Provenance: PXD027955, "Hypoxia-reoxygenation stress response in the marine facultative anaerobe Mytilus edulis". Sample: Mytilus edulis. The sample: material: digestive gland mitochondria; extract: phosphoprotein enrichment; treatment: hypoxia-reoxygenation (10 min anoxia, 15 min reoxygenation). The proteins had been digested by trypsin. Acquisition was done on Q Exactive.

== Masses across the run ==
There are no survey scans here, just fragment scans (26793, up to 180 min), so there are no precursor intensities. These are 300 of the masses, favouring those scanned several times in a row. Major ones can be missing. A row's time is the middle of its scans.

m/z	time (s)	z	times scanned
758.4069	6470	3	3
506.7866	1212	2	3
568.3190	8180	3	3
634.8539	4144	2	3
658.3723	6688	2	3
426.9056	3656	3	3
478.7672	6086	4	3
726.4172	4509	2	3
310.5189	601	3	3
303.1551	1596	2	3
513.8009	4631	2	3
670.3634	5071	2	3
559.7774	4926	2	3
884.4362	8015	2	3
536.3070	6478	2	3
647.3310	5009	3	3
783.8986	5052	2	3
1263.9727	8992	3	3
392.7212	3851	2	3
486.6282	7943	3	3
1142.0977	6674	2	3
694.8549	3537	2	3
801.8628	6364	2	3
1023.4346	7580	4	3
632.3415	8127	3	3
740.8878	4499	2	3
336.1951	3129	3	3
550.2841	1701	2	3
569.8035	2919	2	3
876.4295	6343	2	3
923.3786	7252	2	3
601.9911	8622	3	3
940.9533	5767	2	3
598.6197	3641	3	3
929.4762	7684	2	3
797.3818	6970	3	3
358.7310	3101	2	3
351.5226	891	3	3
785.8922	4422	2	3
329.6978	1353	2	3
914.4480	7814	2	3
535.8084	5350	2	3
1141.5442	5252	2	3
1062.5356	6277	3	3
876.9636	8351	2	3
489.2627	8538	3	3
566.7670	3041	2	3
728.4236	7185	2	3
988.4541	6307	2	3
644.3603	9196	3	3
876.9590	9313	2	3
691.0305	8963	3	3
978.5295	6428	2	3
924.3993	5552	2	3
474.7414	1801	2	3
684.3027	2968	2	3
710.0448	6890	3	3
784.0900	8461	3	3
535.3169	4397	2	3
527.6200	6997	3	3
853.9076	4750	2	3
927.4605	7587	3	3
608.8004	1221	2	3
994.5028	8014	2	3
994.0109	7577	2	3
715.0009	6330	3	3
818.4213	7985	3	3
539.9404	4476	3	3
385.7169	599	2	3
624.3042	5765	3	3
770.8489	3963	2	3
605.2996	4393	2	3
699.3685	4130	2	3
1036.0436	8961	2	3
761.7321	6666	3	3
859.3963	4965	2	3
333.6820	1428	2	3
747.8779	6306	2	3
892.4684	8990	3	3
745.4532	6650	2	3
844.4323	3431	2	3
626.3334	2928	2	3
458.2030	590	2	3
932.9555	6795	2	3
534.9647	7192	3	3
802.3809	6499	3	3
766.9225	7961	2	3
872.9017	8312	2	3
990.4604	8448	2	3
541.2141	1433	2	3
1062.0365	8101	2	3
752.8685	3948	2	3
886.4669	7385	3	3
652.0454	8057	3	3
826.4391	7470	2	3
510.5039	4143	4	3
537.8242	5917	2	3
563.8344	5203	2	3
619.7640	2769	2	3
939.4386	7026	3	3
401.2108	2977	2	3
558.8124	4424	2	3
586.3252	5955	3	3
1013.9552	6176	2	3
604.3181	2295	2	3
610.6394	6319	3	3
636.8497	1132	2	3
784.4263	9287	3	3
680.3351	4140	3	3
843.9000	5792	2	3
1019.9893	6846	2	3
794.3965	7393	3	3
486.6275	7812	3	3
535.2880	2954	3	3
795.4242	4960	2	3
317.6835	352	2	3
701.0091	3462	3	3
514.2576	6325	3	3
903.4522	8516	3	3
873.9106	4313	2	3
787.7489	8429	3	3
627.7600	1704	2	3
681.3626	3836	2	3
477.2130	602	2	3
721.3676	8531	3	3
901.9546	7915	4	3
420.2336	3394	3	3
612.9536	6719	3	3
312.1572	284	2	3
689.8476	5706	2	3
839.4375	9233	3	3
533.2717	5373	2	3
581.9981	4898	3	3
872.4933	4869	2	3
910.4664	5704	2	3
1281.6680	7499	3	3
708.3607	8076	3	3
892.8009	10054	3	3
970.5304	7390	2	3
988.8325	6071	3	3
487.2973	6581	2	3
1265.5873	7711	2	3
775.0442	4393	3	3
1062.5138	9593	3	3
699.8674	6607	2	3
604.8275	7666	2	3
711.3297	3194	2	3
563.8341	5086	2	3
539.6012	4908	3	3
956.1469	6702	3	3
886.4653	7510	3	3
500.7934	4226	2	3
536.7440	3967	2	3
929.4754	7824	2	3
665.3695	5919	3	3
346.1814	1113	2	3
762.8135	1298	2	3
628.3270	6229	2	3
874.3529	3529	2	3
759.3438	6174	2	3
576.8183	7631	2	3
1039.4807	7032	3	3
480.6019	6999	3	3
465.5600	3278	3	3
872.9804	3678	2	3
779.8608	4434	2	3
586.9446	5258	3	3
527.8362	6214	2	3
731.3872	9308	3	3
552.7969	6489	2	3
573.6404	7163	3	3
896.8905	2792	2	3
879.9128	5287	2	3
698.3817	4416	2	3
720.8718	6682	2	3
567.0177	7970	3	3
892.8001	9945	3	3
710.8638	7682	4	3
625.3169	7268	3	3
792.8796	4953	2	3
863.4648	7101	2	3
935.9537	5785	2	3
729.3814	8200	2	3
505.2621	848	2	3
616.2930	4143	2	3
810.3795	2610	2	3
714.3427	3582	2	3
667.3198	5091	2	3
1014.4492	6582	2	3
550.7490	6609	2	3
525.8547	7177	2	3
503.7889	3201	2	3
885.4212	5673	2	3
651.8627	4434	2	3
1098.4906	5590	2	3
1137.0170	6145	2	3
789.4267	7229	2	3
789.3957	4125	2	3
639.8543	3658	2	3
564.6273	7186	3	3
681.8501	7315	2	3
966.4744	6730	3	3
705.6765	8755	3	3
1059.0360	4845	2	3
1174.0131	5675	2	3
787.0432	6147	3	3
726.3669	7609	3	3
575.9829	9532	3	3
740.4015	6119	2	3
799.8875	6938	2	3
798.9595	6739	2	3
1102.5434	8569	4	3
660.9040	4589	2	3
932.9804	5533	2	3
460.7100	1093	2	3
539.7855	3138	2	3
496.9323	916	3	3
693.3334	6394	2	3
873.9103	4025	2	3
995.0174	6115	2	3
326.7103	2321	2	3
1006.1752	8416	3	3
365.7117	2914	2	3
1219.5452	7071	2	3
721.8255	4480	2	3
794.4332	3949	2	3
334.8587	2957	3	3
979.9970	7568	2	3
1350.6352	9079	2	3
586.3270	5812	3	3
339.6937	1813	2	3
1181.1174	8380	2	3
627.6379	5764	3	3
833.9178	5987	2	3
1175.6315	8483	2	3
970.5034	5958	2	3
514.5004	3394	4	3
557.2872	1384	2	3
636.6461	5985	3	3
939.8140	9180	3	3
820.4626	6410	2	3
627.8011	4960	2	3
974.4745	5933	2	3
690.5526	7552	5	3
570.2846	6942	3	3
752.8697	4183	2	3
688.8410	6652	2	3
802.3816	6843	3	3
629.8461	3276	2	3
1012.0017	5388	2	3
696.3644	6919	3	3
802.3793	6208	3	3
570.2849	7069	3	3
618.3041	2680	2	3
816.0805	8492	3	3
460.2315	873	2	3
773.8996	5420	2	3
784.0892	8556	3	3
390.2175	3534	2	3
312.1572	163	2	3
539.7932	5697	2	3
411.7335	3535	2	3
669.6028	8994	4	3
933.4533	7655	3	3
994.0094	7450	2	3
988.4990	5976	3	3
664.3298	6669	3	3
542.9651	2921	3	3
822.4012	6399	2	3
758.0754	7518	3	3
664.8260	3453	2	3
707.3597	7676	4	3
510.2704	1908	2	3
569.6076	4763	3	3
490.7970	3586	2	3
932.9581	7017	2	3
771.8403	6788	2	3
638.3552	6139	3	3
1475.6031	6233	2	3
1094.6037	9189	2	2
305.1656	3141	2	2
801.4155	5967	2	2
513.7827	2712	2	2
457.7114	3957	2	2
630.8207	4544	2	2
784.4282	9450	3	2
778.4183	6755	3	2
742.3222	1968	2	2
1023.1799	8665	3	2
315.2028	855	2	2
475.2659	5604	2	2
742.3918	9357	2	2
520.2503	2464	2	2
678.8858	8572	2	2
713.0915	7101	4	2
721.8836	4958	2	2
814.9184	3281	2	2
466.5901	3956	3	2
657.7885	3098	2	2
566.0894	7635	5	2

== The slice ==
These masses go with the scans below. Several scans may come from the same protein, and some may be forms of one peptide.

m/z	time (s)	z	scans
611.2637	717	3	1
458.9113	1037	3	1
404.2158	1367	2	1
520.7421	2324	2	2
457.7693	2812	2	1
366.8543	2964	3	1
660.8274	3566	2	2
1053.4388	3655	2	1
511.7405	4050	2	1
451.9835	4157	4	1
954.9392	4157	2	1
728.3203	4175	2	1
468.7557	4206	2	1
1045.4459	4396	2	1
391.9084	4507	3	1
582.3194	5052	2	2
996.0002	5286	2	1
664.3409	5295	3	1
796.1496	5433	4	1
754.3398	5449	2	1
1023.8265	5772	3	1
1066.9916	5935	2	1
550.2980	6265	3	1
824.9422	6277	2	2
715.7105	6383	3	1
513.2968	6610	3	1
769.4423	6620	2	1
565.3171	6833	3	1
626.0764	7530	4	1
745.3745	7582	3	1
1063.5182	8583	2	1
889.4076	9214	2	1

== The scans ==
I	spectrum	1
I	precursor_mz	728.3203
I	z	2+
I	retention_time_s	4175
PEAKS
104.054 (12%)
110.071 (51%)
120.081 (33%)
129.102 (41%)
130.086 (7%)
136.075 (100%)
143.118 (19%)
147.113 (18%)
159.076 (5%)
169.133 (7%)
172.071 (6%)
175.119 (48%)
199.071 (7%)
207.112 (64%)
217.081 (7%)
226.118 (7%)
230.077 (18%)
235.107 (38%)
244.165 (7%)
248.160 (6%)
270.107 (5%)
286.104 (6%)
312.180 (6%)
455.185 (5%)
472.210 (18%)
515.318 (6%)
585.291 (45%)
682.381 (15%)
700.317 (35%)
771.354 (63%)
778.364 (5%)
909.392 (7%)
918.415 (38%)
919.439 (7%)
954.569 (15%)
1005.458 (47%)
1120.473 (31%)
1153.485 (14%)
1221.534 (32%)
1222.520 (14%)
Likeliest peptide: YATDSFADLC(+57.02)HR (0.99)
Source protein: COP9 signalosome complex subunit 3 (MEDL_18929, A0A8S3R702)
Labelled peaks:
- immonium H, 110.071
- immonium F, 120.081
- immonium Y, 136.075
- y1, 175.119
- int(TD-H2O), 199.071
- a2, 207.112
- int(TD), 217.081
- b2, 235.107
- y2, 312.180
- y3-NH3, 455.185
- y3, 472.210
- y4, 585.291
- y5, 700.317
- y6, 771.354
- y7, 918.415
- y8, 1005.458
- y9, 1120.473
- y10, 1221.534

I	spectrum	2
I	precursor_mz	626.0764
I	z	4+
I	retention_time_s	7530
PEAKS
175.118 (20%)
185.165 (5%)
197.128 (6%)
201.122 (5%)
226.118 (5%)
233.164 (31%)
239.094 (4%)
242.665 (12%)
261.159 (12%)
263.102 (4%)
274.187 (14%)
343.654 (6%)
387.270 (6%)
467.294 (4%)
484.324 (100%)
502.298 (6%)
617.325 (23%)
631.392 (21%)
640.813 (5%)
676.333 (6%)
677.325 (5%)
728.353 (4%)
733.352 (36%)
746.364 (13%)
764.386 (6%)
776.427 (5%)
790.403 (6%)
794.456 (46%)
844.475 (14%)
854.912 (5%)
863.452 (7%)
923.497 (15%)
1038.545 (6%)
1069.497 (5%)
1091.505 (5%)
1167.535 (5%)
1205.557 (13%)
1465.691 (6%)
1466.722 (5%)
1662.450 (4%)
Likeliest peptide: IFDKDDRYNLANIEYFPVLR (0.99)
Source protein: SRCR domain-containing protein (MEDL_37371, A0A8S3T0M2)
Labelled peaks:
- y1, 175.118
- int(PV), 197.128
- a2, 233.164
- y4++, 242.665
- b2, 261.159
- int(FD), 263.102
- y3, 387.270
- y4-NH3, 467.294
- y4, 484.324
- y5, 631.392
- b10++, 640.813
- b11++, 676.333
- b12++, 733.352
- y6, 794.456
- y7, 923.497
- b9, 1167.535
- b12, 1465.691

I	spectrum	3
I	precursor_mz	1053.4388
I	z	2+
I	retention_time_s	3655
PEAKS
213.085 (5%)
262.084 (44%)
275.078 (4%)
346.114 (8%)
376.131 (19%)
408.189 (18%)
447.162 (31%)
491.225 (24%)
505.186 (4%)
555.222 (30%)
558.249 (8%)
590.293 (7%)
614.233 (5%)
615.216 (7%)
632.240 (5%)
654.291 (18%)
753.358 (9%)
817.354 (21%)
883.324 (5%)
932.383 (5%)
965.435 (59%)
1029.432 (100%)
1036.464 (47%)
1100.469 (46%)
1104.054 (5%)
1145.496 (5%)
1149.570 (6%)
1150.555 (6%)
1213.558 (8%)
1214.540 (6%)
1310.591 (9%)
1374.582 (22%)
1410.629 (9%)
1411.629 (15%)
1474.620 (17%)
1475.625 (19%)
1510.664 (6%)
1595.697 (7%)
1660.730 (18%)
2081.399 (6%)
Likeliest peptide: TC(+57.02)NAGQTC(+57.02)IAPDYVM(+15.99)C(+57.02)TK (0.99)
Source protein: Aldehyde dehydrogenase (MEDL_233, A0A8S3PSQ1)
Labelled peaks:
- int(PD), 213.085
- b2, 262.084
- int(C(+57.02)N), 275.078
- int(C(+57.02)NA), 346.114
- b3, 376.131
- y3, 408.189
- b4, 447.162
- y4-CH4SO, 491.225
- y4, 555.222
- y5-CH4SO, 590.293
- b6-H2O, 614.233
- b6-NH3, 615.216
- b6, 632.240
- y5, 654.291
- y6-CH4SO, 753.358
- y6, 817.354
- y7, 932.383
- y8-CH4SO, 965.435
- y8, 1029.432
- y9-CH4SO, 1036.464
- y9, 1100.469
- y10, 1213.558
- y12-CH4SO, 1410.629
- y12, 1474.620
- y12 13C, 1475.625

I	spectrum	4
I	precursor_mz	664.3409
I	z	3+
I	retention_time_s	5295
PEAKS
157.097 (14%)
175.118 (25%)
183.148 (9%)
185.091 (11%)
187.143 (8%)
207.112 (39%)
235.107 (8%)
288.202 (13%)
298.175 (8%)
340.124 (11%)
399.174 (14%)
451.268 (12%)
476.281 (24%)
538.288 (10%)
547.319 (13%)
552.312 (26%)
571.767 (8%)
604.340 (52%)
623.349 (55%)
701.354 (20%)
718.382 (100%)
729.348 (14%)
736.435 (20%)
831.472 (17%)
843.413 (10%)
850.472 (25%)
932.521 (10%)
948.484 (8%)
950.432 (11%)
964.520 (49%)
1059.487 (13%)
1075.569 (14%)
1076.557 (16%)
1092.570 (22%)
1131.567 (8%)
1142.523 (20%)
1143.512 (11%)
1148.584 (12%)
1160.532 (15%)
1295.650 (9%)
Likeliest peptide: SPIFNHFSETINGASTLR (0.99)
Source protein: ABC-type glutathione-S-conjugate transporter (MEDL_18528, A0A8S3RAR4)
Labelled peaks:
- a2, 157.097
- y1, 175.118
- b2, 185.091
- int(FS-CO), 207.112
- int(FS), 235.107
- y2, 288.202
- b3, 298.175
- int(FNH), 399.174
- y4, 476.281
- y5, 547.319
- b10-H2O++, 571.767
- y6, 604.340
- y7-NH3, 701.354
- y7, 718.382
- y8, 831.472
- b7, 843.413
- y9, 932.521
- b9, 1059.487
- y11-NH3, 1131.567
- b10-H2O, 1142.523
- b10-NH3, 1143.512
- y11, 1148.584
- b10, 1160.532
- y12, 1295.650

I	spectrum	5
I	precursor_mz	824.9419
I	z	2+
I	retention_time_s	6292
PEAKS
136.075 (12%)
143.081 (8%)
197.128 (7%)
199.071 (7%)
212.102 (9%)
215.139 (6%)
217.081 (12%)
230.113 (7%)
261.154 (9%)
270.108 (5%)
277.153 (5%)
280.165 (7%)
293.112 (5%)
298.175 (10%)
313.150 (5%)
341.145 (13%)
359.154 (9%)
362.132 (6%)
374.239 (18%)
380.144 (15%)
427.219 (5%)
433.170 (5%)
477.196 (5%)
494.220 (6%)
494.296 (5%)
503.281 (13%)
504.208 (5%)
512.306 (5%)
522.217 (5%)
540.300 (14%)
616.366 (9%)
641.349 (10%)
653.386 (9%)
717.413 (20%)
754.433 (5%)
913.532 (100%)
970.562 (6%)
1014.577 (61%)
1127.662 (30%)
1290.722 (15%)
Likeliest peptide: AASEYLTPVTLELGGK (0.99)
Source protein: Aldehyde dehydrogenase (MEDL_233, A0A8S3PSQ1)
Labelled peaks:
- immonium Y, 136.075
- b2, 143.081
- int(PV), 197.128
- int(SE-H2O), 199.071
- b3-H2O, 212.102
- int(LT), 215.139
- int(SE), 217.081
- b3, 230.113
- y3, 261.154
- int(YL), 277.153
- int(TPV-H2O), 280.165
- int(EY), 293.112
- int(TPV), 298.175
- b4-H2O, 341.145
- b4, 359.154
- int(SEY-H2O), 362.132
- y4, 374.239
- int(SEY), 380.144
- a5, 494.220
- y5, 503.281
- b5-H2O, 504.208
- b5, 522.217
- int(PVTLE), 540.300
- y6, 616.366
- int(PVTLEL), 653.386
- y7, 717.413
- y9, 913.532
- y10, 1014.577
- y11, 1127.662
- y12, 1290.722

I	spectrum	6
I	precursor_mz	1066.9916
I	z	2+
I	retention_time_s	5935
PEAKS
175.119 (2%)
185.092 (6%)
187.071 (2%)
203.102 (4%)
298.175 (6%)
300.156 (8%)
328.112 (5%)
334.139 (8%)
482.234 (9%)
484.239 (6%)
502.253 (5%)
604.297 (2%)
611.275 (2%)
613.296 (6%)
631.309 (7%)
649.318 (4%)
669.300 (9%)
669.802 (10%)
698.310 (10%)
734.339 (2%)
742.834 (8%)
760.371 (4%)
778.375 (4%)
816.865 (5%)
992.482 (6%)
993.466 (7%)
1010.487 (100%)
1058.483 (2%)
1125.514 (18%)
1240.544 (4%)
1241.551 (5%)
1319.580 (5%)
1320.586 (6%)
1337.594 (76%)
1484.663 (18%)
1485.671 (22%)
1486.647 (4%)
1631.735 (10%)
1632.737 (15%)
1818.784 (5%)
Likeliest peptide: TTLGEFFPDDPSKSESYGR (0.99)
Source protein: Aldehyde dehydrogenase (MEDL_233, A0A8S3PSQ1)
Labelled peaks:
- y1, 175.119
- b2-H2O, 185.092
- int(GE), 187.071
- b2, 203.102
- b3-H2O, 298.175
- int(LGE), 300.156
- int(PDD), 328.112
- int(GEF), 334.139
- y4, 482.234
- b5-H2O, 484.239
- b5, 502.253
- y5, 611.275
- b6-H2O, 631.309
- b6, 649.318
- y12++, 669.300
- y12++ 13C, 669.802
- y6, 698.310
- y13++, 742.834
- b7-H2O, 778.375
- y9-H2O, 992.482
- y9-NH3, 993.466
- y9, 1010.487
- prec-NH3++, 1058.483
- y10, 1125.514
- y11, 1240.544
- y11 13C, 1241.551
- y12-H2O, 1319.580
- y12-H2O 13C, 1320.586
- y12, 1337.594
- y13, 1484.663
- y13 13C, 1485.671
- y14, 1631.735
- y14 13C, 1632.737

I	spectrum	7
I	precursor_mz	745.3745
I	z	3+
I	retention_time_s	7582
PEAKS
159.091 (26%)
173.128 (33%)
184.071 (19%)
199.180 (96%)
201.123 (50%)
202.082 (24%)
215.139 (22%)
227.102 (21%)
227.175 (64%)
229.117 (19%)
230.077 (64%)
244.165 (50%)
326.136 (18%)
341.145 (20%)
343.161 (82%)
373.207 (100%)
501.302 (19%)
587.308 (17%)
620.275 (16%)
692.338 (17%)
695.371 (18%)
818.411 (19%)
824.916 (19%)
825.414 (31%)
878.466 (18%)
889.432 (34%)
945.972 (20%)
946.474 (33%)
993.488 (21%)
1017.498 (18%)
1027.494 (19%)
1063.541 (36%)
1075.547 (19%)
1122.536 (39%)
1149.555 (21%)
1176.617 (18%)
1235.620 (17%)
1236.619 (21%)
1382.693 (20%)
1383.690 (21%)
Likeliest peptide: NDLIETMNNLKEWMKPEK as its M+1 isotope (0.90)
Source protein: Aldehyde dehydrogenase (MEDL_233, A0A8S3PSQ1)
Labelled peaks:
- immonium W, 159.091
- a2, 202.082
- b2, 230.077
- b3-NH3, 326.136
- b3, 343.161
- y3, 373.207
- y4, 501.302
- y13++, 824.916
- y13++ 13C, 825.414
- y14++, 889.432
- y15++, 945.972
- y15++ 13C, 946.474

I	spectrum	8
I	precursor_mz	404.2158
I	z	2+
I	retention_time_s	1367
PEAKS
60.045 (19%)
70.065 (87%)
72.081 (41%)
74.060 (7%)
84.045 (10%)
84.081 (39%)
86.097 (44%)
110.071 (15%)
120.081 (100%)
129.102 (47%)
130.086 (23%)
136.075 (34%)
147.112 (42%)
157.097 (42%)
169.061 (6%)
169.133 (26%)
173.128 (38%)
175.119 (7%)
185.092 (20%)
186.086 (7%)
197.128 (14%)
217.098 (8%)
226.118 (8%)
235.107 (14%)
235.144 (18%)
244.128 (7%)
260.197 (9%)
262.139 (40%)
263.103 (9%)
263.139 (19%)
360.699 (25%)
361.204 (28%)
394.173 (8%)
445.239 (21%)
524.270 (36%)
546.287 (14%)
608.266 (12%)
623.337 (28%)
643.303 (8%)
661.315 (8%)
Likeliest peptide: SPVYVDK (0.99)
Source protein: Aldehyde dehydrogenase (MEDL_233, A0A8S3PSQ1)
Labelled peaks:
- a1, 60.045
- immonium P, 70.065
- immonium V, 72.081
- immonium K-NH3, 84.081
- y1-H2O, 129.102
- y1-NH3, 130.086
- immonium Y, 136.075
- y1, 147.112
- a2, 157.097
- int(PV-CO), 169.133
- b2, 185.092
- int(PV), 197.128
- int(VY-CO), 235.144
- y2-H2O, 244.128
- y2, 262.139
- int(VY), 263.139
- y6++, 360.699
- y3, 361.204
- y4, 524.270
- b5, 546.287
- y5, 623.337
- b6-H2O, 643.303
- b6, 661.315

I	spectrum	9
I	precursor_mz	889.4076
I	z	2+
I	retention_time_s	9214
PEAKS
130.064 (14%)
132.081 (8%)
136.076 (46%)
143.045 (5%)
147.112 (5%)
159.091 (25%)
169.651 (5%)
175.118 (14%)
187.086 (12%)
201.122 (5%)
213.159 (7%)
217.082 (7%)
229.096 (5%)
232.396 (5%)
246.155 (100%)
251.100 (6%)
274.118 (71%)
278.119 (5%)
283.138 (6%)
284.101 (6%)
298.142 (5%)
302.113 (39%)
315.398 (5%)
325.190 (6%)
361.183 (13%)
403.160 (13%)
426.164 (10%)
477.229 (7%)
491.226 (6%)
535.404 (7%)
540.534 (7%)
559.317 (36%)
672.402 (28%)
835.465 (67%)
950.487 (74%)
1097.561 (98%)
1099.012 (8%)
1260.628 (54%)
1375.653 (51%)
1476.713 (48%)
Likeliest peptide: DWTDYFDYIVVDAR (0.99)
Source protein: E3.1.3.5 (MEDL_37563, A0A8S3T186)
Labelled peaks:
- immonium Y, 136.076
- immonium W, 159.091
- y1, 175.118
- int(IV), 213.159
- int(TD), 217.082
- y2, 246.155
- a2, 274.118
- b2-H2O, 284.101
- b2, 302.113
- y3, 361.183
- b3, 403.160
- int(DYF), 426.164
- y5, 559.317
- y6, 672.402
- y7, 835.465
- y8, 950.487
- y9, 1097.561
- y10, 1260.628
- y11, 1375.653

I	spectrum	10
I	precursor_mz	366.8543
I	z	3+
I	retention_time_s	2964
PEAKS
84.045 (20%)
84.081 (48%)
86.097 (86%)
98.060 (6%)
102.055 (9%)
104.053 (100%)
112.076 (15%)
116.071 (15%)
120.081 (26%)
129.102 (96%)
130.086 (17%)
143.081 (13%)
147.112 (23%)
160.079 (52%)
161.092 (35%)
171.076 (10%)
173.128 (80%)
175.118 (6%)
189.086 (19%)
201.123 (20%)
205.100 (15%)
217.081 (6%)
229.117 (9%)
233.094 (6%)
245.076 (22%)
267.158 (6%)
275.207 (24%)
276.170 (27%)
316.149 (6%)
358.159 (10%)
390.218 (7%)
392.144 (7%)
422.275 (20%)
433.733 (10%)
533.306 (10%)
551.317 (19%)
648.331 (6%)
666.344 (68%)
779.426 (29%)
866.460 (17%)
Likeliest peptide: MTSLDEFKK (0.99)
Source protein: Methenyltetrahydrofolate synthase domain-containing protein (MEDL_30568, A0A8S3SCC6)
Labelled peaks:
- immonium E-H2O, 84.045
- immonium K-NH3, 84.081
- immonium L/I, 86.097
- immonium E, 102.055
- immonium M, 104.053
- immonium F, 120.081
- y1-H2O, 129.102
- y1-NH3, 130.086
- y1, 147.112
- int(TS-CO), 161.092
- int(TS-H2O), 171.076
- int(SL-CO), 173.128
- int(TS), 189.086
- int(SL), 201.123
- a2, 205.100
- int(DE-CO), 217.081
- int(LD), 229.117
- b2, 233.094
- int(DE), 245.076
- y4-H2O++, 267.158
- y2, 275.207
- int(FK), 276.170
- int(SLD), 316.149
- int(LDE), 358.159
- y6++, 390.218
- int(DEF), 392.144
- y3, 422.275
- y7++, 433.733
- y4-H2O, 533.306
- y4, 551.317
- y5-H2O, 648.331
- y5, 666.344
- y6, 779.426
- y7, 866.460

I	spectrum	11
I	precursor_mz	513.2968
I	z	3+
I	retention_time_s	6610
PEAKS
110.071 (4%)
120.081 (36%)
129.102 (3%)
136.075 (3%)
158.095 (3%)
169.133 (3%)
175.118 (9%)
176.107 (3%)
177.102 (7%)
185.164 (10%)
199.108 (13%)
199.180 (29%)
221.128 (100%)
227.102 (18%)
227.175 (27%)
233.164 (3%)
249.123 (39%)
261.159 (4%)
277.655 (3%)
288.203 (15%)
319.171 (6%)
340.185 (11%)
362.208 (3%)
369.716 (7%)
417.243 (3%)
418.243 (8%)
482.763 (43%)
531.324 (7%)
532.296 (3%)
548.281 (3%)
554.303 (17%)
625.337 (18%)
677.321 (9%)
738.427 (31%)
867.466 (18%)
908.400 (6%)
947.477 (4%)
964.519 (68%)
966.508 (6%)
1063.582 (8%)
Likeliest peptide: TFLIVPELAHELR (0.99)
Source protein: E3.1.3.5 (MEDL_37563, A0A8S3T186)
Labelled peaks:
- immonium H, 110.071
- immonium F, 120.081
- y1, 175.118
- int(PE-CO), 199.108
- int(LI-CO), 199.180
- a2, 221.128
- int(PE), 227.102
- int(LI), 227.175
- int(FL-CO), 233.164
- b2, 249.123
- int(FL), 261.159
- y4++, 277.655
- y2, 288.203
- int(PEL), 340.185
- b3, 362.208
- y6++, 369.716
- y3, 417.243
- y8++, 482.763
- y9++, 532.296
- int(PELAH), 548.281
- y4, 554.303
- y5, 625.337
- int(PELAHE), 677.321
- y6, 738.427
- y7, 867.466
- y8, 964.519
- y9, 1063.582

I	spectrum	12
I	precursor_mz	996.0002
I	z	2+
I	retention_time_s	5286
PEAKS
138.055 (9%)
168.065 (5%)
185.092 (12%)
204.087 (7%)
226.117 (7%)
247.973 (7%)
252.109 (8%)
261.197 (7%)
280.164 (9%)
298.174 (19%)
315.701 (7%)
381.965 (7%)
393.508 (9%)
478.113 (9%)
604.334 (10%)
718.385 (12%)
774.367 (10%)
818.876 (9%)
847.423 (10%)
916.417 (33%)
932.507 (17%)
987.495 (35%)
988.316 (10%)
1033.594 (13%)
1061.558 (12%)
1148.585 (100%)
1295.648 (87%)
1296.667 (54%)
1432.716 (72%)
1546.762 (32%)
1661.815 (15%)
Same neutral mass as scan 4, at another charge and at about the same time. The peaks in common include scan 4's b2, b3, y6, y7, y9, y11 and y12.
Likeliest peptide: SPIFNHFSETINGASTLR (0.99)
Source protein: ABC-type glutathione-S-conjugate transporter (MEDL_18528, A0A8S3RAR4)
Labelled peaks:
- b2, 185.092
- int(NH), 252.109
- b3-H2O, 280.164
- b3, 298.174
- y6, 604.334
- y7, 718.385
- y15++, 847.423
- y9, 932.507
- prec-NH3++, 987.495
- y10, 1061.558
- y11, 1148.585
- y12, 1295.648
- y13, 1432.716
- y14, 1546.762

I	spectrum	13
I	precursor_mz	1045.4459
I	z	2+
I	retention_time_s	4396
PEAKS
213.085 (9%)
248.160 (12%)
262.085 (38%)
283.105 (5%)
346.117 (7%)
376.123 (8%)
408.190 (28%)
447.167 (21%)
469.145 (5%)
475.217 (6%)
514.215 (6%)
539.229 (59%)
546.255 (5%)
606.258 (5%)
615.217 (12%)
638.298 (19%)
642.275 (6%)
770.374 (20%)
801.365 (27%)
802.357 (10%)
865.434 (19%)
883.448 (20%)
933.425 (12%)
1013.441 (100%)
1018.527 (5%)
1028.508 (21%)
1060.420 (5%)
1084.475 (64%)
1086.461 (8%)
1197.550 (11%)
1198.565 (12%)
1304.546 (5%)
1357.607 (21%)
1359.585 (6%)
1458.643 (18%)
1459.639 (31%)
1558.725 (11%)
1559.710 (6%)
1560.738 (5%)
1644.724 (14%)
Relative to scan 3, the neutral mass is about 15.99 Da lighter. The peaks in common include that scan's b2, b3, b4 and y3. Shifted by that mass: scan 3's y4 to 539.229, y5 to 638.298, y6 to 801.365, y8 to 1013.441, y9 to 1084.475.
Likeliest peptide: TC(+57.02)NAGQTC(+57.02)IAPDYVMC(+57.02)TK (0.99)
Source protein: Aldehyde dehydrogenase (MEDL_233, A0A8S3PSQ1)
Labelled peaks:
- int(PD), 213.085
- y2, 248.160
- b2, 262.085
- int(C(+57.02)NA), 346.117
- b3, 376.123
- y3, 408.190
- b4, 447.167
- int(PDYV), 475.217
- y4, 539.229
- int(PDYVM), 606.258
- b6-NH3, 615.217
- y5, 638.298
- y6, 801.365
- y8, 1013.441
- b10-NH3, 1060.420
- y9, 1084.475
- y10, 1197.550
- y11, 1357.607
- y12, 1458.643
- y12 13C, 1459.639

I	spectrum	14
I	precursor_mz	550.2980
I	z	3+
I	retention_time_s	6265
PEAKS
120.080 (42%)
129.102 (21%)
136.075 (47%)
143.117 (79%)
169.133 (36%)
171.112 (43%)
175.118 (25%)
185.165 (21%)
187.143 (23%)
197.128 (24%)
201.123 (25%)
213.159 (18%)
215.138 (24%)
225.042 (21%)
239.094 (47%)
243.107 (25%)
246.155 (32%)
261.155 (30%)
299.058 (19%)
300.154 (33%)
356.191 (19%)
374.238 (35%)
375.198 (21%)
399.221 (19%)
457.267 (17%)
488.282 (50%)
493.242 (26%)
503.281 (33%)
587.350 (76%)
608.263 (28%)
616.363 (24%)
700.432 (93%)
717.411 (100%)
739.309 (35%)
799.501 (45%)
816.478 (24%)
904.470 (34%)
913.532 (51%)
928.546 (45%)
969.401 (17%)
Same neutral mass as scan 5, in a different charge state and at about the same time. Recurring here: that scan's y3, y4, y5, y6, y7 and y9.
Likeliest peptide: AASEYLTPVTLELGGK (0.90)
Source protein: Aldehyde dehydrogenase (MEDL_233, A0A8S3PSQ1)
Labelled peaks:
- y1-H2O, 129.102
- immonium Y, 136.075
- y3, 261.155
- y4, 374.238
- y9++, 457.267
- y5, 503.281
- y6, 616.363
- y7, 717.411
- y8, 816.478
- y9, 913.532
Likely co-fragmented peptide: GIEVLVLEAR/2 at m/z 549.83, with b2 171.112, y1 175.118, y2 246.155, b3 300.154, y3 375.198, b4 399.221, y4 488.282, y5 587.350, y6 700.432, y7 799.501, y8 928.546

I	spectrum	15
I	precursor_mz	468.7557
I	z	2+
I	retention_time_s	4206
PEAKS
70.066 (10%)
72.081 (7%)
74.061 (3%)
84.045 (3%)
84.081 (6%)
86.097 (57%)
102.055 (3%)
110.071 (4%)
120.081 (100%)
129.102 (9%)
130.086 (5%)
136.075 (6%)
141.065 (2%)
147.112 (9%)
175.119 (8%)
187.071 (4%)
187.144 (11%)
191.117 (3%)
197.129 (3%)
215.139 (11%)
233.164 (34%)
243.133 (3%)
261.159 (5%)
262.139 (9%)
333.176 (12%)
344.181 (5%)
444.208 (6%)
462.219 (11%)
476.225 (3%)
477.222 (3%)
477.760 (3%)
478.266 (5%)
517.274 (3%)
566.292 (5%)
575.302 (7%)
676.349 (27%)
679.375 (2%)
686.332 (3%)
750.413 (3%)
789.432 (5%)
Likeliest peptide: FLTLEADK (0.99)
Source protein: Methenyltetrahydrofolate synthase domain-containing protein (MEDL_30568, A0A8S3SCC6)
Labelled peaks:
- immonium T, 74.061
- immonium E-H2O, 84.045
- immonium K-NH3, 84.081
- immonium L/I, 86.097
- immonium E, 102.055
- immonium F, 120.081
- y1-H2O, 129.102
- y1-NH3, 130.086
- y1, 147.112
- int(AD), 187.071
- int(LT-CO), 187.144
- int(LT-H2O), 197.129
- int(LT), 215.139
- a2, 233.164
- int(LE), 243.133
- b2, 261.159
- y2, 262.139
- y3, 333.176
- int(TLE), 344.181
- y4-H2O, 444.208
- y4, 462.219
- y5, 575.302
- y6, 676.349
- y7, 789.432

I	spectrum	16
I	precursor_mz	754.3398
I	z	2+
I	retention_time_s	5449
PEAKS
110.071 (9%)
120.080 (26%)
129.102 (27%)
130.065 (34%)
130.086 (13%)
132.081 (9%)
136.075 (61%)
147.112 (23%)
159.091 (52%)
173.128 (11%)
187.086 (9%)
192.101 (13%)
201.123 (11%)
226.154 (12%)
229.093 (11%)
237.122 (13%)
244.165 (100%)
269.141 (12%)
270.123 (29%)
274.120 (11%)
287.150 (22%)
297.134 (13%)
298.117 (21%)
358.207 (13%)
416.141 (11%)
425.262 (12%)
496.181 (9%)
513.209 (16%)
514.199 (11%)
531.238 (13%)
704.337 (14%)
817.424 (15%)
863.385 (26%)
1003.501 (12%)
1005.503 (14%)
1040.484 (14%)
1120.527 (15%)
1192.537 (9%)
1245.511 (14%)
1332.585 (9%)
Likeliest peptide: QWTDIGFQGDDPK as its M+1 isotope (0.85)
Source protein: ELMOD (MEDL_60863, A0A8S3UUX6)
Labelled peaks:
- immonium F, 120.080
- y1-H2O, 129.102
- y1-NH3, 130.086
- y1, 147.112
- immonium W, 159.091
- y2-H2O, 226.154
- y2, 244.165
- a2, 287.150
- b2-H2O, 297.134
- b2-NH3, 298.117
- int(QGDD), 416.141
- b4-H2O, 513.209
- y5, 531.238
- y8, 863.385
- y11, 1192.537
- b11-H2O, 1245.511

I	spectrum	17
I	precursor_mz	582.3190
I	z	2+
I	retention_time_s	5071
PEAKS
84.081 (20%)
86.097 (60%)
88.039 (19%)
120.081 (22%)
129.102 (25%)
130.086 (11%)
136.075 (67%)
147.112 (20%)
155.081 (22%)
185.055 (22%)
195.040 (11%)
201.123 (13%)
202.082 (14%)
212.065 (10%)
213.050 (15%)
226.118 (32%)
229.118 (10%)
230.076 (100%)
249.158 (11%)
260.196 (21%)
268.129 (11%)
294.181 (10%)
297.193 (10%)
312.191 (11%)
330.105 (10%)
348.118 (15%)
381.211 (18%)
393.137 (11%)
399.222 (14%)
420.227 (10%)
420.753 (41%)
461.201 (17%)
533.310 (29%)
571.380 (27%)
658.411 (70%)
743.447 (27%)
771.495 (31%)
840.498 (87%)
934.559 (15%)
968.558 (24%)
Likeliest peptide: DNYISPTILK (0.99)
Source protein: Aldehyde dehydrogenase (MEDL_233, A0A8S3PSQ1)
Labelled peaks:
- immonium K-NH3, 84.081
- immonium L/I, 86.097
- a1, 88.039
- y1-H2O, 129.102
- y1-NH3, 130.086
- immonium Y, 136.075
- y1, 147.112
- int(IS), 201.123
- a2, 202.082
- b2-H2O, 212.065
- b2-NH3, 213.050
- b2, 230.076
- y2, 260.196
- int(PTI-H2O), 294.181
- int(PTI), 312.191
- b3, 393.137
- int(ISPT), 399.222
- y5, 571.380
- y6, 658.411
- y7, 771.495
- y8, 934.559

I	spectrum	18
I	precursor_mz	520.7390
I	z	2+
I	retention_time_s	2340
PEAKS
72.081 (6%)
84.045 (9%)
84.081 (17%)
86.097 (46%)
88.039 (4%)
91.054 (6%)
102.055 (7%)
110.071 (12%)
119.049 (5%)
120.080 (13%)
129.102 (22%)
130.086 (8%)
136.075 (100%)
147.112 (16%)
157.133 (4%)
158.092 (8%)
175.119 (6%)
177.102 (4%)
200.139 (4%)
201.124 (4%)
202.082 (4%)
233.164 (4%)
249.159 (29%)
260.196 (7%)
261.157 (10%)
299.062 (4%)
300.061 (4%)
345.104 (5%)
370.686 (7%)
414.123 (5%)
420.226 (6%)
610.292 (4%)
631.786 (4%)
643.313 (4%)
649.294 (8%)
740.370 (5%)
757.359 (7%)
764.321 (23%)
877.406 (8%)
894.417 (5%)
Likeliest peptide: YLDNDC(+71.04)VK (0.75)
Source protein: Aldehyde dehydrogenase (MEDL_233, A0A8S3PSQ1), if the peptide is right
Labelled peaks:
- immonium V, 72.081
- immonium K-NH3, 84.081
- immonium L/I, 86.097
- immonium D, 88.039
- y1-H2O, 129.102
- y1-NH3, 130.086
- immonium Y, 136.075
- y1, 147.112
- a2, 249.159
- int(DND), 345.104
- y3, 420.226
- y5, 649.294
- y6, 764.321
- y7, 877.406

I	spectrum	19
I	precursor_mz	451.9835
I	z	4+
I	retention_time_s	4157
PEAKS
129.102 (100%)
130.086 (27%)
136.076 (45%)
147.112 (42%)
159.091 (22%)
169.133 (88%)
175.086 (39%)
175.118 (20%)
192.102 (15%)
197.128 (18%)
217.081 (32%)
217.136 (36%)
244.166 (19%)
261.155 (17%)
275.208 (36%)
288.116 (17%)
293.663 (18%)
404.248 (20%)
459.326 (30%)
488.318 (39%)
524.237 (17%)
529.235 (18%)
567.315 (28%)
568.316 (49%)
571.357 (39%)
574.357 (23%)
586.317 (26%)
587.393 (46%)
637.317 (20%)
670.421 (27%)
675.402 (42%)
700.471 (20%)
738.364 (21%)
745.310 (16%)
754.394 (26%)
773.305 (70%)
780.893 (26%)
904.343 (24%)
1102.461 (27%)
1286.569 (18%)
Likeliest peptide: LMDENREEITDALKK (0.90)
Source protein: Aldehyde dehydrogenase (MEDL_233, A0A8S3PSQ1)
Labelled peaks:
- y1-H2O, 129.102
- y1-NH3, 130.086
- y1, 147.112
- a2, 217.136
- y2, 275.208
- int(TDA), 288.116
- y4, 459.326
- int(ENRE), 529.235
- y5, 574.357
- y6, 675.402
- y13++, 780.893

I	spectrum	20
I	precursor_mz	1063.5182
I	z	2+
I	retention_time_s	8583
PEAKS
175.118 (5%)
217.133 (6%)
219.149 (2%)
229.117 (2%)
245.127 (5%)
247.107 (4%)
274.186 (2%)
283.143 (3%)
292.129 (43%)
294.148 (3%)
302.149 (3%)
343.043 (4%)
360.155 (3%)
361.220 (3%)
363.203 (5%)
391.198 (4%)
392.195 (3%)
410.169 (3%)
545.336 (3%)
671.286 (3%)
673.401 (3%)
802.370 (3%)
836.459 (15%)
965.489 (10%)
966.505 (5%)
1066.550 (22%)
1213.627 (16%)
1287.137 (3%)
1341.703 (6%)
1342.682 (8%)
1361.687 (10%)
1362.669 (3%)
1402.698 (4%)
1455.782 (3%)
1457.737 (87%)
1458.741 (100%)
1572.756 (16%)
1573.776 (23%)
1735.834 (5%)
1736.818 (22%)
Likeliest peptide: SGFVYDPFFTEYQALSVR (0.99)
Source protein: SRCR domain-containing protein (MEDL_37371, A0A8S3T0M2)
Labelled peaks:
- y1, 175.118
- int(PF-CO), 217.133
- int(PF), 245.127
- y2, 274.186
- b3, 292.129
- int(DPF), 360.155
- y3, 361.220
- a4, 363.203
- b4, 391.198
- int(PFF), 392.195
- y5, 545.336
- y6, 673.401
- y7, 836.459
- y8, 965.489
- y9, 1066.550
- y10, 1213.627
- y11-H2O, 1342.682
- y12, 1457.737
- y12 13C, 1458.741
- y13, 1572.756
- y14, 1735.834

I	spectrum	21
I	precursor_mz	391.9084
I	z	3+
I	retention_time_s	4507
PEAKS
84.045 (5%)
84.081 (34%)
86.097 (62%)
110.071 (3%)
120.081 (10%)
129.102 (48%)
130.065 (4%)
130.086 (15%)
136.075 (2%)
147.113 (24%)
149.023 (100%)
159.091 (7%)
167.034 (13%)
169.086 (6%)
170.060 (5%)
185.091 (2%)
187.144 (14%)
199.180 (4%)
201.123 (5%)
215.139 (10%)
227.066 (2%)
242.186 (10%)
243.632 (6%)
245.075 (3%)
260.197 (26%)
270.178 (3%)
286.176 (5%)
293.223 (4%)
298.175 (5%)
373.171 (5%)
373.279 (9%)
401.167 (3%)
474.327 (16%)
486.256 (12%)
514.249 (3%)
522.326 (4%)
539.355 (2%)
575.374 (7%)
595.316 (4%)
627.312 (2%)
Likeliest peptide: LKEDLTTILK (0.99)
Source protein: ELMOD (MEDL_60863, A0A8S3UUX6)
Labelled peaks:
- immonium E-H2O, 84.045
- immonium K-NH3, 84.081
- immonium L/I, 86.097
- y1-H2O, 129.102
- y1-NH3, 130.086
- y1, 147.113
- y3++, 187.144
- b2, 242.186
- b4++, 243.632
- y2, 260.197
- int(KED), 373.171
- y3, 373.279
- y4, 474.327
- b4, 486.256
- y5, 575.374

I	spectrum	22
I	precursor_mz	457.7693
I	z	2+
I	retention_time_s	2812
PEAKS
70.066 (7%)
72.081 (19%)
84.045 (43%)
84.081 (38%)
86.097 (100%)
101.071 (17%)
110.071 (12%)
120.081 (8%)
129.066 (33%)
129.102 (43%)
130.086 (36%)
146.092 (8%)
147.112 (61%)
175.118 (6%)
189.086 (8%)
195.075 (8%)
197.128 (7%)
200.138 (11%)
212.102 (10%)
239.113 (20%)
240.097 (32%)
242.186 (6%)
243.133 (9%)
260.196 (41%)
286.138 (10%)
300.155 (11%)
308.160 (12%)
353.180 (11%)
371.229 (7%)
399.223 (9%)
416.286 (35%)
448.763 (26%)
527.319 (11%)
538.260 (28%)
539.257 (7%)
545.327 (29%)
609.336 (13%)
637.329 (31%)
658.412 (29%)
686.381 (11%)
Likeliest peptide: QQLEGVLK (0.99)
Source protein: Aldehyde dehydrogenase (MEDL_233, A0A8S3PSQ1)
Labelled peaks:
- immonium V, 72.081
- immonium E-H2O, 84.045
- immonium K-NH3, 84.081
- immonium L/I, 86.097
- a1, 101.071
- y1-H2O, 129.102
- y1-NH3, 130.086
- y1, 147.112
- b2-H2O, 239.113
- b2-NH3, 240.097
- y2-H2O, 242.186
- int(LE), 243.133
- y2, 260.196
- int(EGV), 286.138
- int(LEG), 300.155
- b3-NH3, 353.180
- int(LEGV), 399.223
- y4, 416.286
- prec-H2O++, 448.763
- y5-H2O, 527.319
- b5-H2O, 538.260
- y5, 545.327
- b6-H2O, 637.329
- y6, 658.412

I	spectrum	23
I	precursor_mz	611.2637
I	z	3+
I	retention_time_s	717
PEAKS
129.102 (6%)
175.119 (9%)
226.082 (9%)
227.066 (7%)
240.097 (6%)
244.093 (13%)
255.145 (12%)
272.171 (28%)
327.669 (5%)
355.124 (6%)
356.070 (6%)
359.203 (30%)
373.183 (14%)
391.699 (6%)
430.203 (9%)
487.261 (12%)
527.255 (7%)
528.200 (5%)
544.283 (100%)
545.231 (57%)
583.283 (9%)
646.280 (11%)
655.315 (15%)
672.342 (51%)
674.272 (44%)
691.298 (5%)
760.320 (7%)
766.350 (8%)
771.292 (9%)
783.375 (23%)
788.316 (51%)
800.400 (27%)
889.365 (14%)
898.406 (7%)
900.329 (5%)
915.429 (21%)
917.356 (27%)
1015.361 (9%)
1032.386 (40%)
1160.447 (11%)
Likeliest peptide: RSEGDENEDQQGQSPR (0.99)
Source protein: Methenyltetrahydrofolate synthase domain-containing protein (MEDL_30568, A0A8S3SCC6)
Labelled peaks:
- y1, 175.119
- int(EN-H2O), 226.082
- int(EN), 244.093
- y2-NH3, 255.145
- y2, 272.171
- y6-H2O++, 327.669
- y3, 359.203
- b3, 373.183
- y7-H2O++, 391.699
- b4, 430.203
- y4, 487.261
- y5-NH3, 527.255
- b5-NH3, 528.200
- y5, 544.283
- b5, 545.231
- a6, 646.280
- y6-NH3, 655.315
- y6, 672.342
- b6, 674.272
- a7, 760.320
- b7-NH3, 771.292
- y7-NH3, 783.375
- b7, 788.316
- y7, 800.400
- a8, 889.365
- y8-NH3, 898.406
- b8-NH3, 900.329
- y8, 915.429
- b8, 917.356
- b9-NH3, 1015.361
- b9, 1032.386
- b10, 1160.447

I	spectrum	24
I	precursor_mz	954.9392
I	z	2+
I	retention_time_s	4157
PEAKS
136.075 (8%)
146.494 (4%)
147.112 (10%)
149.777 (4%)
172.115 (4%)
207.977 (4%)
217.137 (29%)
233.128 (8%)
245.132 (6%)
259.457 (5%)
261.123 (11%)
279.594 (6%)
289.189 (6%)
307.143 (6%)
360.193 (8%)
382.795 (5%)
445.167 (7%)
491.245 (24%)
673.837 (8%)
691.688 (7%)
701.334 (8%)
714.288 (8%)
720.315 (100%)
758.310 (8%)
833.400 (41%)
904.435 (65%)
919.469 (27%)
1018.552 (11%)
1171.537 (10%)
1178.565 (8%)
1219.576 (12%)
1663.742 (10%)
Likeliest peptide: MIDSNQDSIAIGGDTNEK as its M+1 isotope (0.90)
Source protein: Aldehyde dehydrogenase (MEDL_233, A0A8S3PSQ1)
Labelled peaks:
- y1, 147.112
- a2, 217.137
- b2, 245.132
- int(DSNQ), 445.167
- y4, 491.245
- y7, 720.315
- y8, 833.400
- y9, 904.435
- b11-NH3, 1171.537
- y12, 1219.576
- y16, 1663.742

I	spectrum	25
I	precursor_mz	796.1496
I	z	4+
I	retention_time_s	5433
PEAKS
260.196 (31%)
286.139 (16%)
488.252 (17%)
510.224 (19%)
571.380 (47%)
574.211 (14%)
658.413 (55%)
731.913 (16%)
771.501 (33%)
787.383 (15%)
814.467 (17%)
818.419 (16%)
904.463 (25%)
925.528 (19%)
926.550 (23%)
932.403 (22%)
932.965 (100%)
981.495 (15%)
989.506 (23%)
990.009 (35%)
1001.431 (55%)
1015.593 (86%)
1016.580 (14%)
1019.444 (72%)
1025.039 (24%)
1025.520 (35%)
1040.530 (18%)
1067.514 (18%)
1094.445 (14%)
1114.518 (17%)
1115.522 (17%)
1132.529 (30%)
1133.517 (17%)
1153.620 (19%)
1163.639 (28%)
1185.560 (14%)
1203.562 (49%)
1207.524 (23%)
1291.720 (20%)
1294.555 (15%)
Likeliest peptide: KMIDSNQDSIAIGGDTNEKDNYISPTILK as its M+1 isotope (0.99)
Source protein: Aldehyde dehydrogenase (MEDL_233, A0A8S3PSQ1)
Labelled peaks:
- y2, 260.196
- int(SPT), 286.139
- b4, 488.252
- b9++, 510.224
- y5, 571.380
- y6, 658.413
- y7, 771.501
- y16++, 904.463
- b8, 932.403
- y17++, 932.965
- y18++, 989.506
- y18++ 13C, 990.009
- b9-H2O, 1001.431
- b9, 1019.444
- b10-H2O, 1114.518
- b10-H2O 13C, 1115.522
- b10, 1132.529
- y10, 1163.639
- b11-H2O, 1185.560
- b11, 1203.562
- y11, 1291.720

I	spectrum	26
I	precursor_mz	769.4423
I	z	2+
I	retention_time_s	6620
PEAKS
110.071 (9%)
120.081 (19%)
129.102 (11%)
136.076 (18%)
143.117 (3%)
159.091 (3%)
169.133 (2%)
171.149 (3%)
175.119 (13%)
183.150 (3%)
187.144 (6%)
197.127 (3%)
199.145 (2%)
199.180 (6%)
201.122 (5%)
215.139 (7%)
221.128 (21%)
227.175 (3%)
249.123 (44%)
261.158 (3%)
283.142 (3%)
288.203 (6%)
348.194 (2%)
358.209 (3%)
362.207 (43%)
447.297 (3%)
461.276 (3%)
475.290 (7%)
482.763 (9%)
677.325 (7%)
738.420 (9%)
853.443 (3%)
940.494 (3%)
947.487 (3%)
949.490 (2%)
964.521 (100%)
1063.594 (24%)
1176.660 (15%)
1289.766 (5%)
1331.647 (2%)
Same neutral mass as scan 11, in a different charge state and at about the same time. Recurring here: that scan's b2, b3, y1, y2, y6, y8, y8++ and y9.
Likeliest peptide: TFLIVPELAHELR (0.99)
Source protein: E3.1.3.5 (MEDL_37563, A0A8S3T186)
Labelled peaks:
- immonium H, 110.071
- immonium F, 120.081
- int(VP-CO), 169.133
- y1, 175.119
- int(VP), 197.127
- int(LI-CO), 199.180
- a2, 221.128
- int(LI), 227.175
- b2, 249.123
- int(FL), 261.158
- y2, 288.203
- b3, 362.207
- a4, 447.297
- b4, 475.290
- y8++, 482.763
- int(PELAHE), 677.325
- y6, 738.420
- y8-NH3, 947.487
- y8, 964.521
- y9, 1063.594
- y10, 1176.660
- y11, 1289.766

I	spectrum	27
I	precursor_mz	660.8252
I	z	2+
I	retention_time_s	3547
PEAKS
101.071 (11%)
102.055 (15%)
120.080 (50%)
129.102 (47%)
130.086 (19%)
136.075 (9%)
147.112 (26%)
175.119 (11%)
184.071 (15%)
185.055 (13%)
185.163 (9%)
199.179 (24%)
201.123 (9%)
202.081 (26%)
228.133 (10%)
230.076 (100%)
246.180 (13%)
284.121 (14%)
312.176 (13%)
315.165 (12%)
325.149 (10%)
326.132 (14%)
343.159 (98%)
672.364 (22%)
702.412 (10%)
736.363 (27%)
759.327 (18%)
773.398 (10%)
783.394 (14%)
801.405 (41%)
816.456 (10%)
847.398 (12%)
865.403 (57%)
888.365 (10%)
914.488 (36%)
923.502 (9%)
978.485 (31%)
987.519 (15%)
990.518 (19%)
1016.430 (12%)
Likeliest peptide: NDLIETM(+15.99)NNLK (0.99)
Source protein: Aldehyde dehydrogenase (MEDL_233, A0A8S3PSQ1)
Labelled peaks:
- immonium E, 102.055
- y1-H2O, 129.102
- y1-NH3, 130.086
- y1, 147.112
- a2, 202.081
- int(NL), 228.133
- b2, 230.076
- a3, 315.165
- b3-H2O, 325.149
- b3-NH3, 326.132
- b3, 343.159
- y6-CH4SO, 672.364
- y6, 736.363
- y7-CH4SO, 801.405
- y7-H2O, 847.398
- y7, 865.403
- y8-CH4SO, 914.488
- y8, 978.485

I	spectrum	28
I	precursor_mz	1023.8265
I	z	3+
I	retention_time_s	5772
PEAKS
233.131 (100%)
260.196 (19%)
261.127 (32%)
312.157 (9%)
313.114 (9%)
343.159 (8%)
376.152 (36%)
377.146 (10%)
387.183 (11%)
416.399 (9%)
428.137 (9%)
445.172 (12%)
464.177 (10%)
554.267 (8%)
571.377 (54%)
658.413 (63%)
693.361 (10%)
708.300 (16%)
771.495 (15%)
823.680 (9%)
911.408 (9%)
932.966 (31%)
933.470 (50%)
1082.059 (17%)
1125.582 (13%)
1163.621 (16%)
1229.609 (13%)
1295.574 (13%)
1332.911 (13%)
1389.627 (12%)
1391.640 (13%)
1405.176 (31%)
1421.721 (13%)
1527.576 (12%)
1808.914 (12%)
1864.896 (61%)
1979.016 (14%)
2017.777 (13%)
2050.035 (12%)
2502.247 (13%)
Against scan 17, this peptide measures about 1905.83 Da heavier. Shared peaks include scan 17's y2, y5, y6 and y7.
Likeliest peptide: M(+15.99)IDSNQDSIAIGGDTN(+0.98)EKDNYISPTILK (0.70); alternatively M(+15.99)IDSNQDSIAIGGDTNEKDN(+0.98)YISPTILK (0.05)
Positional isomers that this scan does not fully resolve.
Source protein: Aldehyde dehydrogenase (MEDL_233, A0A8S3PSQ1), if the peptide is right
Labelled peaks, taking the likeliest candidate:
- a2, 233.131
- y2, 260.196
- b2, 261.127
- b3-CH4SO, 312.157
- int(IGGD), 343.159
- b3, 376.152
- b4-H2O, 445.172
- y5, 571.377
- y6, 658.413
- y7, 771.495
- y17++, 933.470
- y20++, 1082.059
- y21++, 1125.582
- y10, 1163.621
- y26++, 1405.176
- y16, 1808.914
- y18, 1979.016
- y19, 2050.035

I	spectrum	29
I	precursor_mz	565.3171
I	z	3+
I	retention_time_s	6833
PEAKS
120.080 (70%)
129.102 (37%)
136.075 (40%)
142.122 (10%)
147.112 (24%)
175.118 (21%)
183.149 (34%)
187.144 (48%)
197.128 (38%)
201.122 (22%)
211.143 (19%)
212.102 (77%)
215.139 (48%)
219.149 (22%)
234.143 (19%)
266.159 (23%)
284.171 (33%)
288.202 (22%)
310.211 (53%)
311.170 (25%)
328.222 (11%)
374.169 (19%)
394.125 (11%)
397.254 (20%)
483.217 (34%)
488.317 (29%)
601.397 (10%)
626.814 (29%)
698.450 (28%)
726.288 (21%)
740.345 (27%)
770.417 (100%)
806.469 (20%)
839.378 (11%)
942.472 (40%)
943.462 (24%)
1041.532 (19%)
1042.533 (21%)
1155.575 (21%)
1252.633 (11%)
Likeliest peptide: IPAETAPLSDPISILR as its M+1 isotope (0.80)
Source protein: E3 ubiquitin-protein ligase MARCHF5 (MEDL_59916, A0A8S3UPK2), if the peptide is right
Labelled peaks:
- y1, 175.118
- a2, 183.149
- b2, 211.143
- y2, 288.202
- y4, 488.317
- y5, 601.397
- y6, 698.450

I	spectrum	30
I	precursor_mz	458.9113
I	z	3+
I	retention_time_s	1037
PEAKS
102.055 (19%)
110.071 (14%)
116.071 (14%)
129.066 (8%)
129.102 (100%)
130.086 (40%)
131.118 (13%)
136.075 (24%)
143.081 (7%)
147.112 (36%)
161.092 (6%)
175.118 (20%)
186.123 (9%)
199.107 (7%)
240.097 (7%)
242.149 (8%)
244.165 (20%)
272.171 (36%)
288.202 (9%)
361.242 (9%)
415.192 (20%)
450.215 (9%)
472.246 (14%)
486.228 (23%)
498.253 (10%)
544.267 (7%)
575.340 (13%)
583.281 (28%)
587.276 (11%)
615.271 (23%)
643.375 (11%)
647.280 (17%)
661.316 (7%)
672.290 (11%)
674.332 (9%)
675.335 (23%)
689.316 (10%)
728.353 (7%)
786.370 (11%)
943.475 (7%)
Likeliest peptide: REEAEGKDVTLK (0.99)
Source protein: Methenyltetrahydrofolate synthase domain-containing protein (MEDL_30568, A0A8S3SCC6)
Labelled peaks:
- immonium E, 102.055
- y1-H2O, 129.102
- y1-NH3, 130.086
- y1, 147.112
- y3, 361.242
- b3, 415.192
- b4, 486.228
- y5, 575.340
- a5, 587.276
- b5, 615.271
- b6, 672.290

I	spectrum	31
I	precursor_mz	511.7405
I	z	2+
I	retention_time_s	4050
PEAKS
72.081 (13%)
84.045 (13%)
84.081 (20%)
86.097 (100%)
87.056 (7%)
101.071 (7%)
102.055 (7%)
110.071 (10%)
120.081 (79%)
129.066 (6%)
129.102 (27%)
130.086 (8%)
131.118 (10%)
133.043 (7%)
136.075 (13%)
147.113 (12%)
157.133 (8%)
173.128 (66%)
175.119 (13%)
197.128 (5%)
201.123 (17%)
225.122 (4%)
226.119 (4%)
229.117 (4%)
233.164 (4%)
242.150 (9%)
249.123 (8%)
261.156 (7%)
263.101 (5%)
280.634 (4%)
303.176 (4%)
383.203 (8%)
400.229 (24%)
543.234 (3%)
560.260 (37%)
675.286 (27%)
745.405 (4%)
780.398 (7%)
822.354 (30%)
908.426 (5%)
Likeliest peptide: SLFDC(+57.02)PGAR (0.99)
Source protein: SRCR domain-containing protein (MEDL_37371, A0A8S3T0M2)
Labelled peaks:
- immonium L/I, 86.097
- int(GA-CO), 101.071
- immonium F, 120.081
- int(GA), 129.066
- immonium C(cam), 133.043
- a2, 173.128
- y1, 175.119
- b2, 201.123
- int(PGA), 226.119
- int(FD), 263.101
- y5++, 280.634
- y3, 303.176
- y4-NH3, 383.203
- y4, 400.229
- y5-NH3, 543.234
- y5, 560.260
- y6, 675.286
- y7, 822.354

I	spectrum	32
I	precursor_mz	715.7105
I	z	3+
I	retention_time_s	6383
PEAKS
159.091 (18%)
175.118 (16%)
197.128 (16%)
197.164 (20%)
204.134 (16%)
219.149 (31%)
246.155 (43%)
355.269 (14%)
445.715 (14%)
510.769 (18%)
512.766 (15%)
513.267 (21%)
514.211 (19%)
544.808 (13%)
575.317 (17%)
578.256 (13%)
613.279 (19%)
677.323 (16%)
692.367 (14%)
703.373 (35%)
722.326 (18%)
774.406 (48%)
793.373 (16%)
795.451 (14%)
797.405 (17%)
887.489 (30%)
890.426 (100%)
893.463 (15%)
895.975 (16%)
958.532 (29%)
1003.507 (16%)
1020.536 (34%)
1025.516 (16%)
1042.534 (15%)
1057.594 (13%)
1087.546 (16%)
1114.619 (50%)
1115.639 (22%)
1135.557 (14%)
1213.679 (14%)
Likeliest peptide: QLSKDEIIDVIPASEEVMK as its M+1 isotope (0.90)
Source protein: ELMOD (MEDL_60863, A0A8S3UUX6)
Labelled peaks:
- y8++, 445.715
- b9-H2O++, 512.766
- b9-H2O++ 13C, 513.267
- int(PASEE), 514.211
- int(PASEEV), 613.279
- b13-NH3++, 703.373
- y6, 722.326
- y7, 793.373
- b7-NH3, 797.405
- y8, 890.426
- y9, 1003.507
- b9-NH3, 1025.516
- b9, 1042.534

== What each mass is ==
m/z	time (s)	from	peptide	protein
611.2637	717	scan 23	RSEGDENEDQQGQSPR	Methenyltetrahydrofolate synthase domain-containing protein (A0A8S3SCC6)
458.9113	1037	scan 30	REEAEGKDVTLK	Methenyltetrahydrofolate synthase domain-containing protein (A0A8S3SCC6)
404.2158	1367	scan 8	SPVYVDK	Aldehyde dehydrogenase (A0A8S3PSQ1)
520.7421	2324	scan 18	YLDNDC(+71.04)VK (uncertain)	Aldehyde dehydrogenase (A0A8S3PSQ1), if the peptide is right
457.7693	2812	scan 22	QQLEGVLK	Aldehyde dehydrogenase (A0A8S3PSQ1)
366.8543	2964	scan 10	MTSLDEFKK	Methenyltetrahydrofolate synthase domain-containing protein (A0A8S3SCC6)
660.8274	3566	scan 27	NDLIETM(+15.99)NNLK	Aldehyde dehydrogenase (A0A8S3PSQ1)
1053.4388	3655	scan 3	TC(+57.02)NAGQTC(+57.02)IAPDYVM(+15.99)C(+57.02)TK	Aldehyde dehydrogenase (A0A8S3PSQ1)
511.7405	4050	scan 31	SLFDC(+57.02)PGAR	SRCR domain-containing protein (A0A8S3T0M2)
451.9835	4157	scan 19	LMDENREEITDALKK	Aldehyde dehydrogenase (A0A8S3PSQ1)
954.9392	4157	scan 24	MIDSNQDSIAIGGDTNEK as its M+1 isotope	Aldehyde dehydrogenase (A0A8S3PSQ1)
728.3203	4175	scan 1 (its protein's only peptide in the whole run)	YATDSFADLC(+57.02)HR	COP9 signalosome complex subunit 3 (A0A8S3R702) (rests on one peptide)
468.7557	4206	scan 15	FLTLEADK	Methenyltetrahydrofolate synthase domain-containing protein (A0A8S3SCC6)
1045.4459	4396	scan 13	TC(+57.02)NAGQTC(+57.02)IAPDYVMC(+57.02)TK	Aldehyde dehydrogenase (A0A8S3PSQ1)
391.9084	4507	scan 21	LKEDLTTILK	ELMOD (A0A8S3UUX6)
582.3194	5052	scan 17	DNYISPTILK	Aldehyde dehydrogenase (A0A8S3PSQ1)
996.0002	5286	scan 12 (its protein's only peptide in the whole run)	SPIFNHFSETINGASTLR	ABC-type glutathione-S-conjugate transporter (A0A8S3RAR4) (rests on one peptide)
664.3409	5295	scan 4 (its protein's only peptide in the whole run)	SPIFNHFSETINGASTLR	ABC-type glutathione-S-conjugate transporter (A0A8S3RAR4) (rests on one peptide)
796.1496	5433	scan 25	KMIDSNQDSIAIGGDTNEKDNYISPTILK as its M+1 isotope	Aldehyde dehydrogenase (A0A8S3PSQ1)
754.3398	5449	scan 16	QWTDIGFQGDDPK as its M+1 isotope	ELMOD (A0A8S3UUX6)
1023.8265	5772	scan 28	M(+15.99)IDSNQDSIAIGGDTN(+0.98)EKDNYISPTILK (uncertain)	Aldehyde dehydrogenase (A0A8S3PSQ1), if the peptide is right
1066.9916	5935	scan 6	TTLGEFFPDDPSKSESYGR	Aldehyde dehydrogenase (A0A8S3PSQ1)
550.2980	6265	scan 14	AASEYLTPVTLELGGK	Aldehyde dehydrogenase (A0A8S3PSQ1)
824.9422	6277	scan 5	AASEYLTPVTLELGGK	Aldehyde dehydrogenase (A0A8S3PSQ1)
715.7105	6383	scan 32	QLSKDEIIDVIPASEEVMK as its M+1 isotope	ELMOD (A0A8S3UUX6)
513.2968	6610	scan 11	TFLIVPELAHELR	E3.1.3.5 (A0A8S3T186)
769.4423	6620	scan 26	TFLIVPELAHELR	E3.1.3.5 (A0A8S3T186)
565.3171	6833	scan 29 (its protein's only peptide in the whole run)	IPAETAPLSDPISILR as its M+1 isotope (uncertain)	E3 ubiquitin-protein ligase MARCHF5 (A0A8S3UPK2), if the peptide is right (rests on one peptide)
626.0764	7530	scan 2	IFDKDDRYNLANIEYFPVLR	SRCR domain-containing protein (A0A8S3T0M2)
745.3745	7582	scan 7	NDLIETMNNLKEWMKPEK as its M+1 isotope	Aldehyde dehydrogenase (A0A8S3PSQ1)
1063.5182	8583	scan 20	SGFVYDPFFTEYQALSVR	SRCR domain-containing protein (A0A8S3T0M2)
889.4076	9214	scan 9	DWTDYFDYIVVDAR	E3.1.3.5 (A0A8S3T186)

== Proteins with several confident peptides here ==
- Scans 2, 20 and 31: 3 peptides of SRCR domain-containing protein (MEDL_37371, A0A8S3T0M2). These scans cover residues 228-236, 787-806 and 1131-1148 of its 1239 residues.
- Scans 3, 5, 6, 7, 8, 13, 14, 17, 19, 22, 24, 25 and 27: 11 peptides of Aldehyde dehydrogenase (MEDL_233, A0A8S3PSQ1). These scans cover residues 28-50, 69-86, 238-260, 276-293, 305-323 and 328-356 of its 532 residues. Scans 18 and 28 may belong here too.
- Scans 9, 11 and 26: 2 peptides of E3.1.3.5 (MEDL_37563, A0A8S3T186). These scans cover residues 250-263 and 340-352 of its 513 residues.
- Scans 10, 15, 23 and 30: 4 peptides of Methenyltetrahydrofolate synthase domain-containing protein (MEDL_30568, A0A8S3SCC6). These scans cover residues 59-67, 84-91, 254-265 and 417-432 of its 542 residues.
- Scans 16, 21 and 32: 3 peptides of ELMOD (MEDL_60863, A0A8S3UUX6). These scans cover residues 46-64, 136-148 and 267-276 of its 285 residues.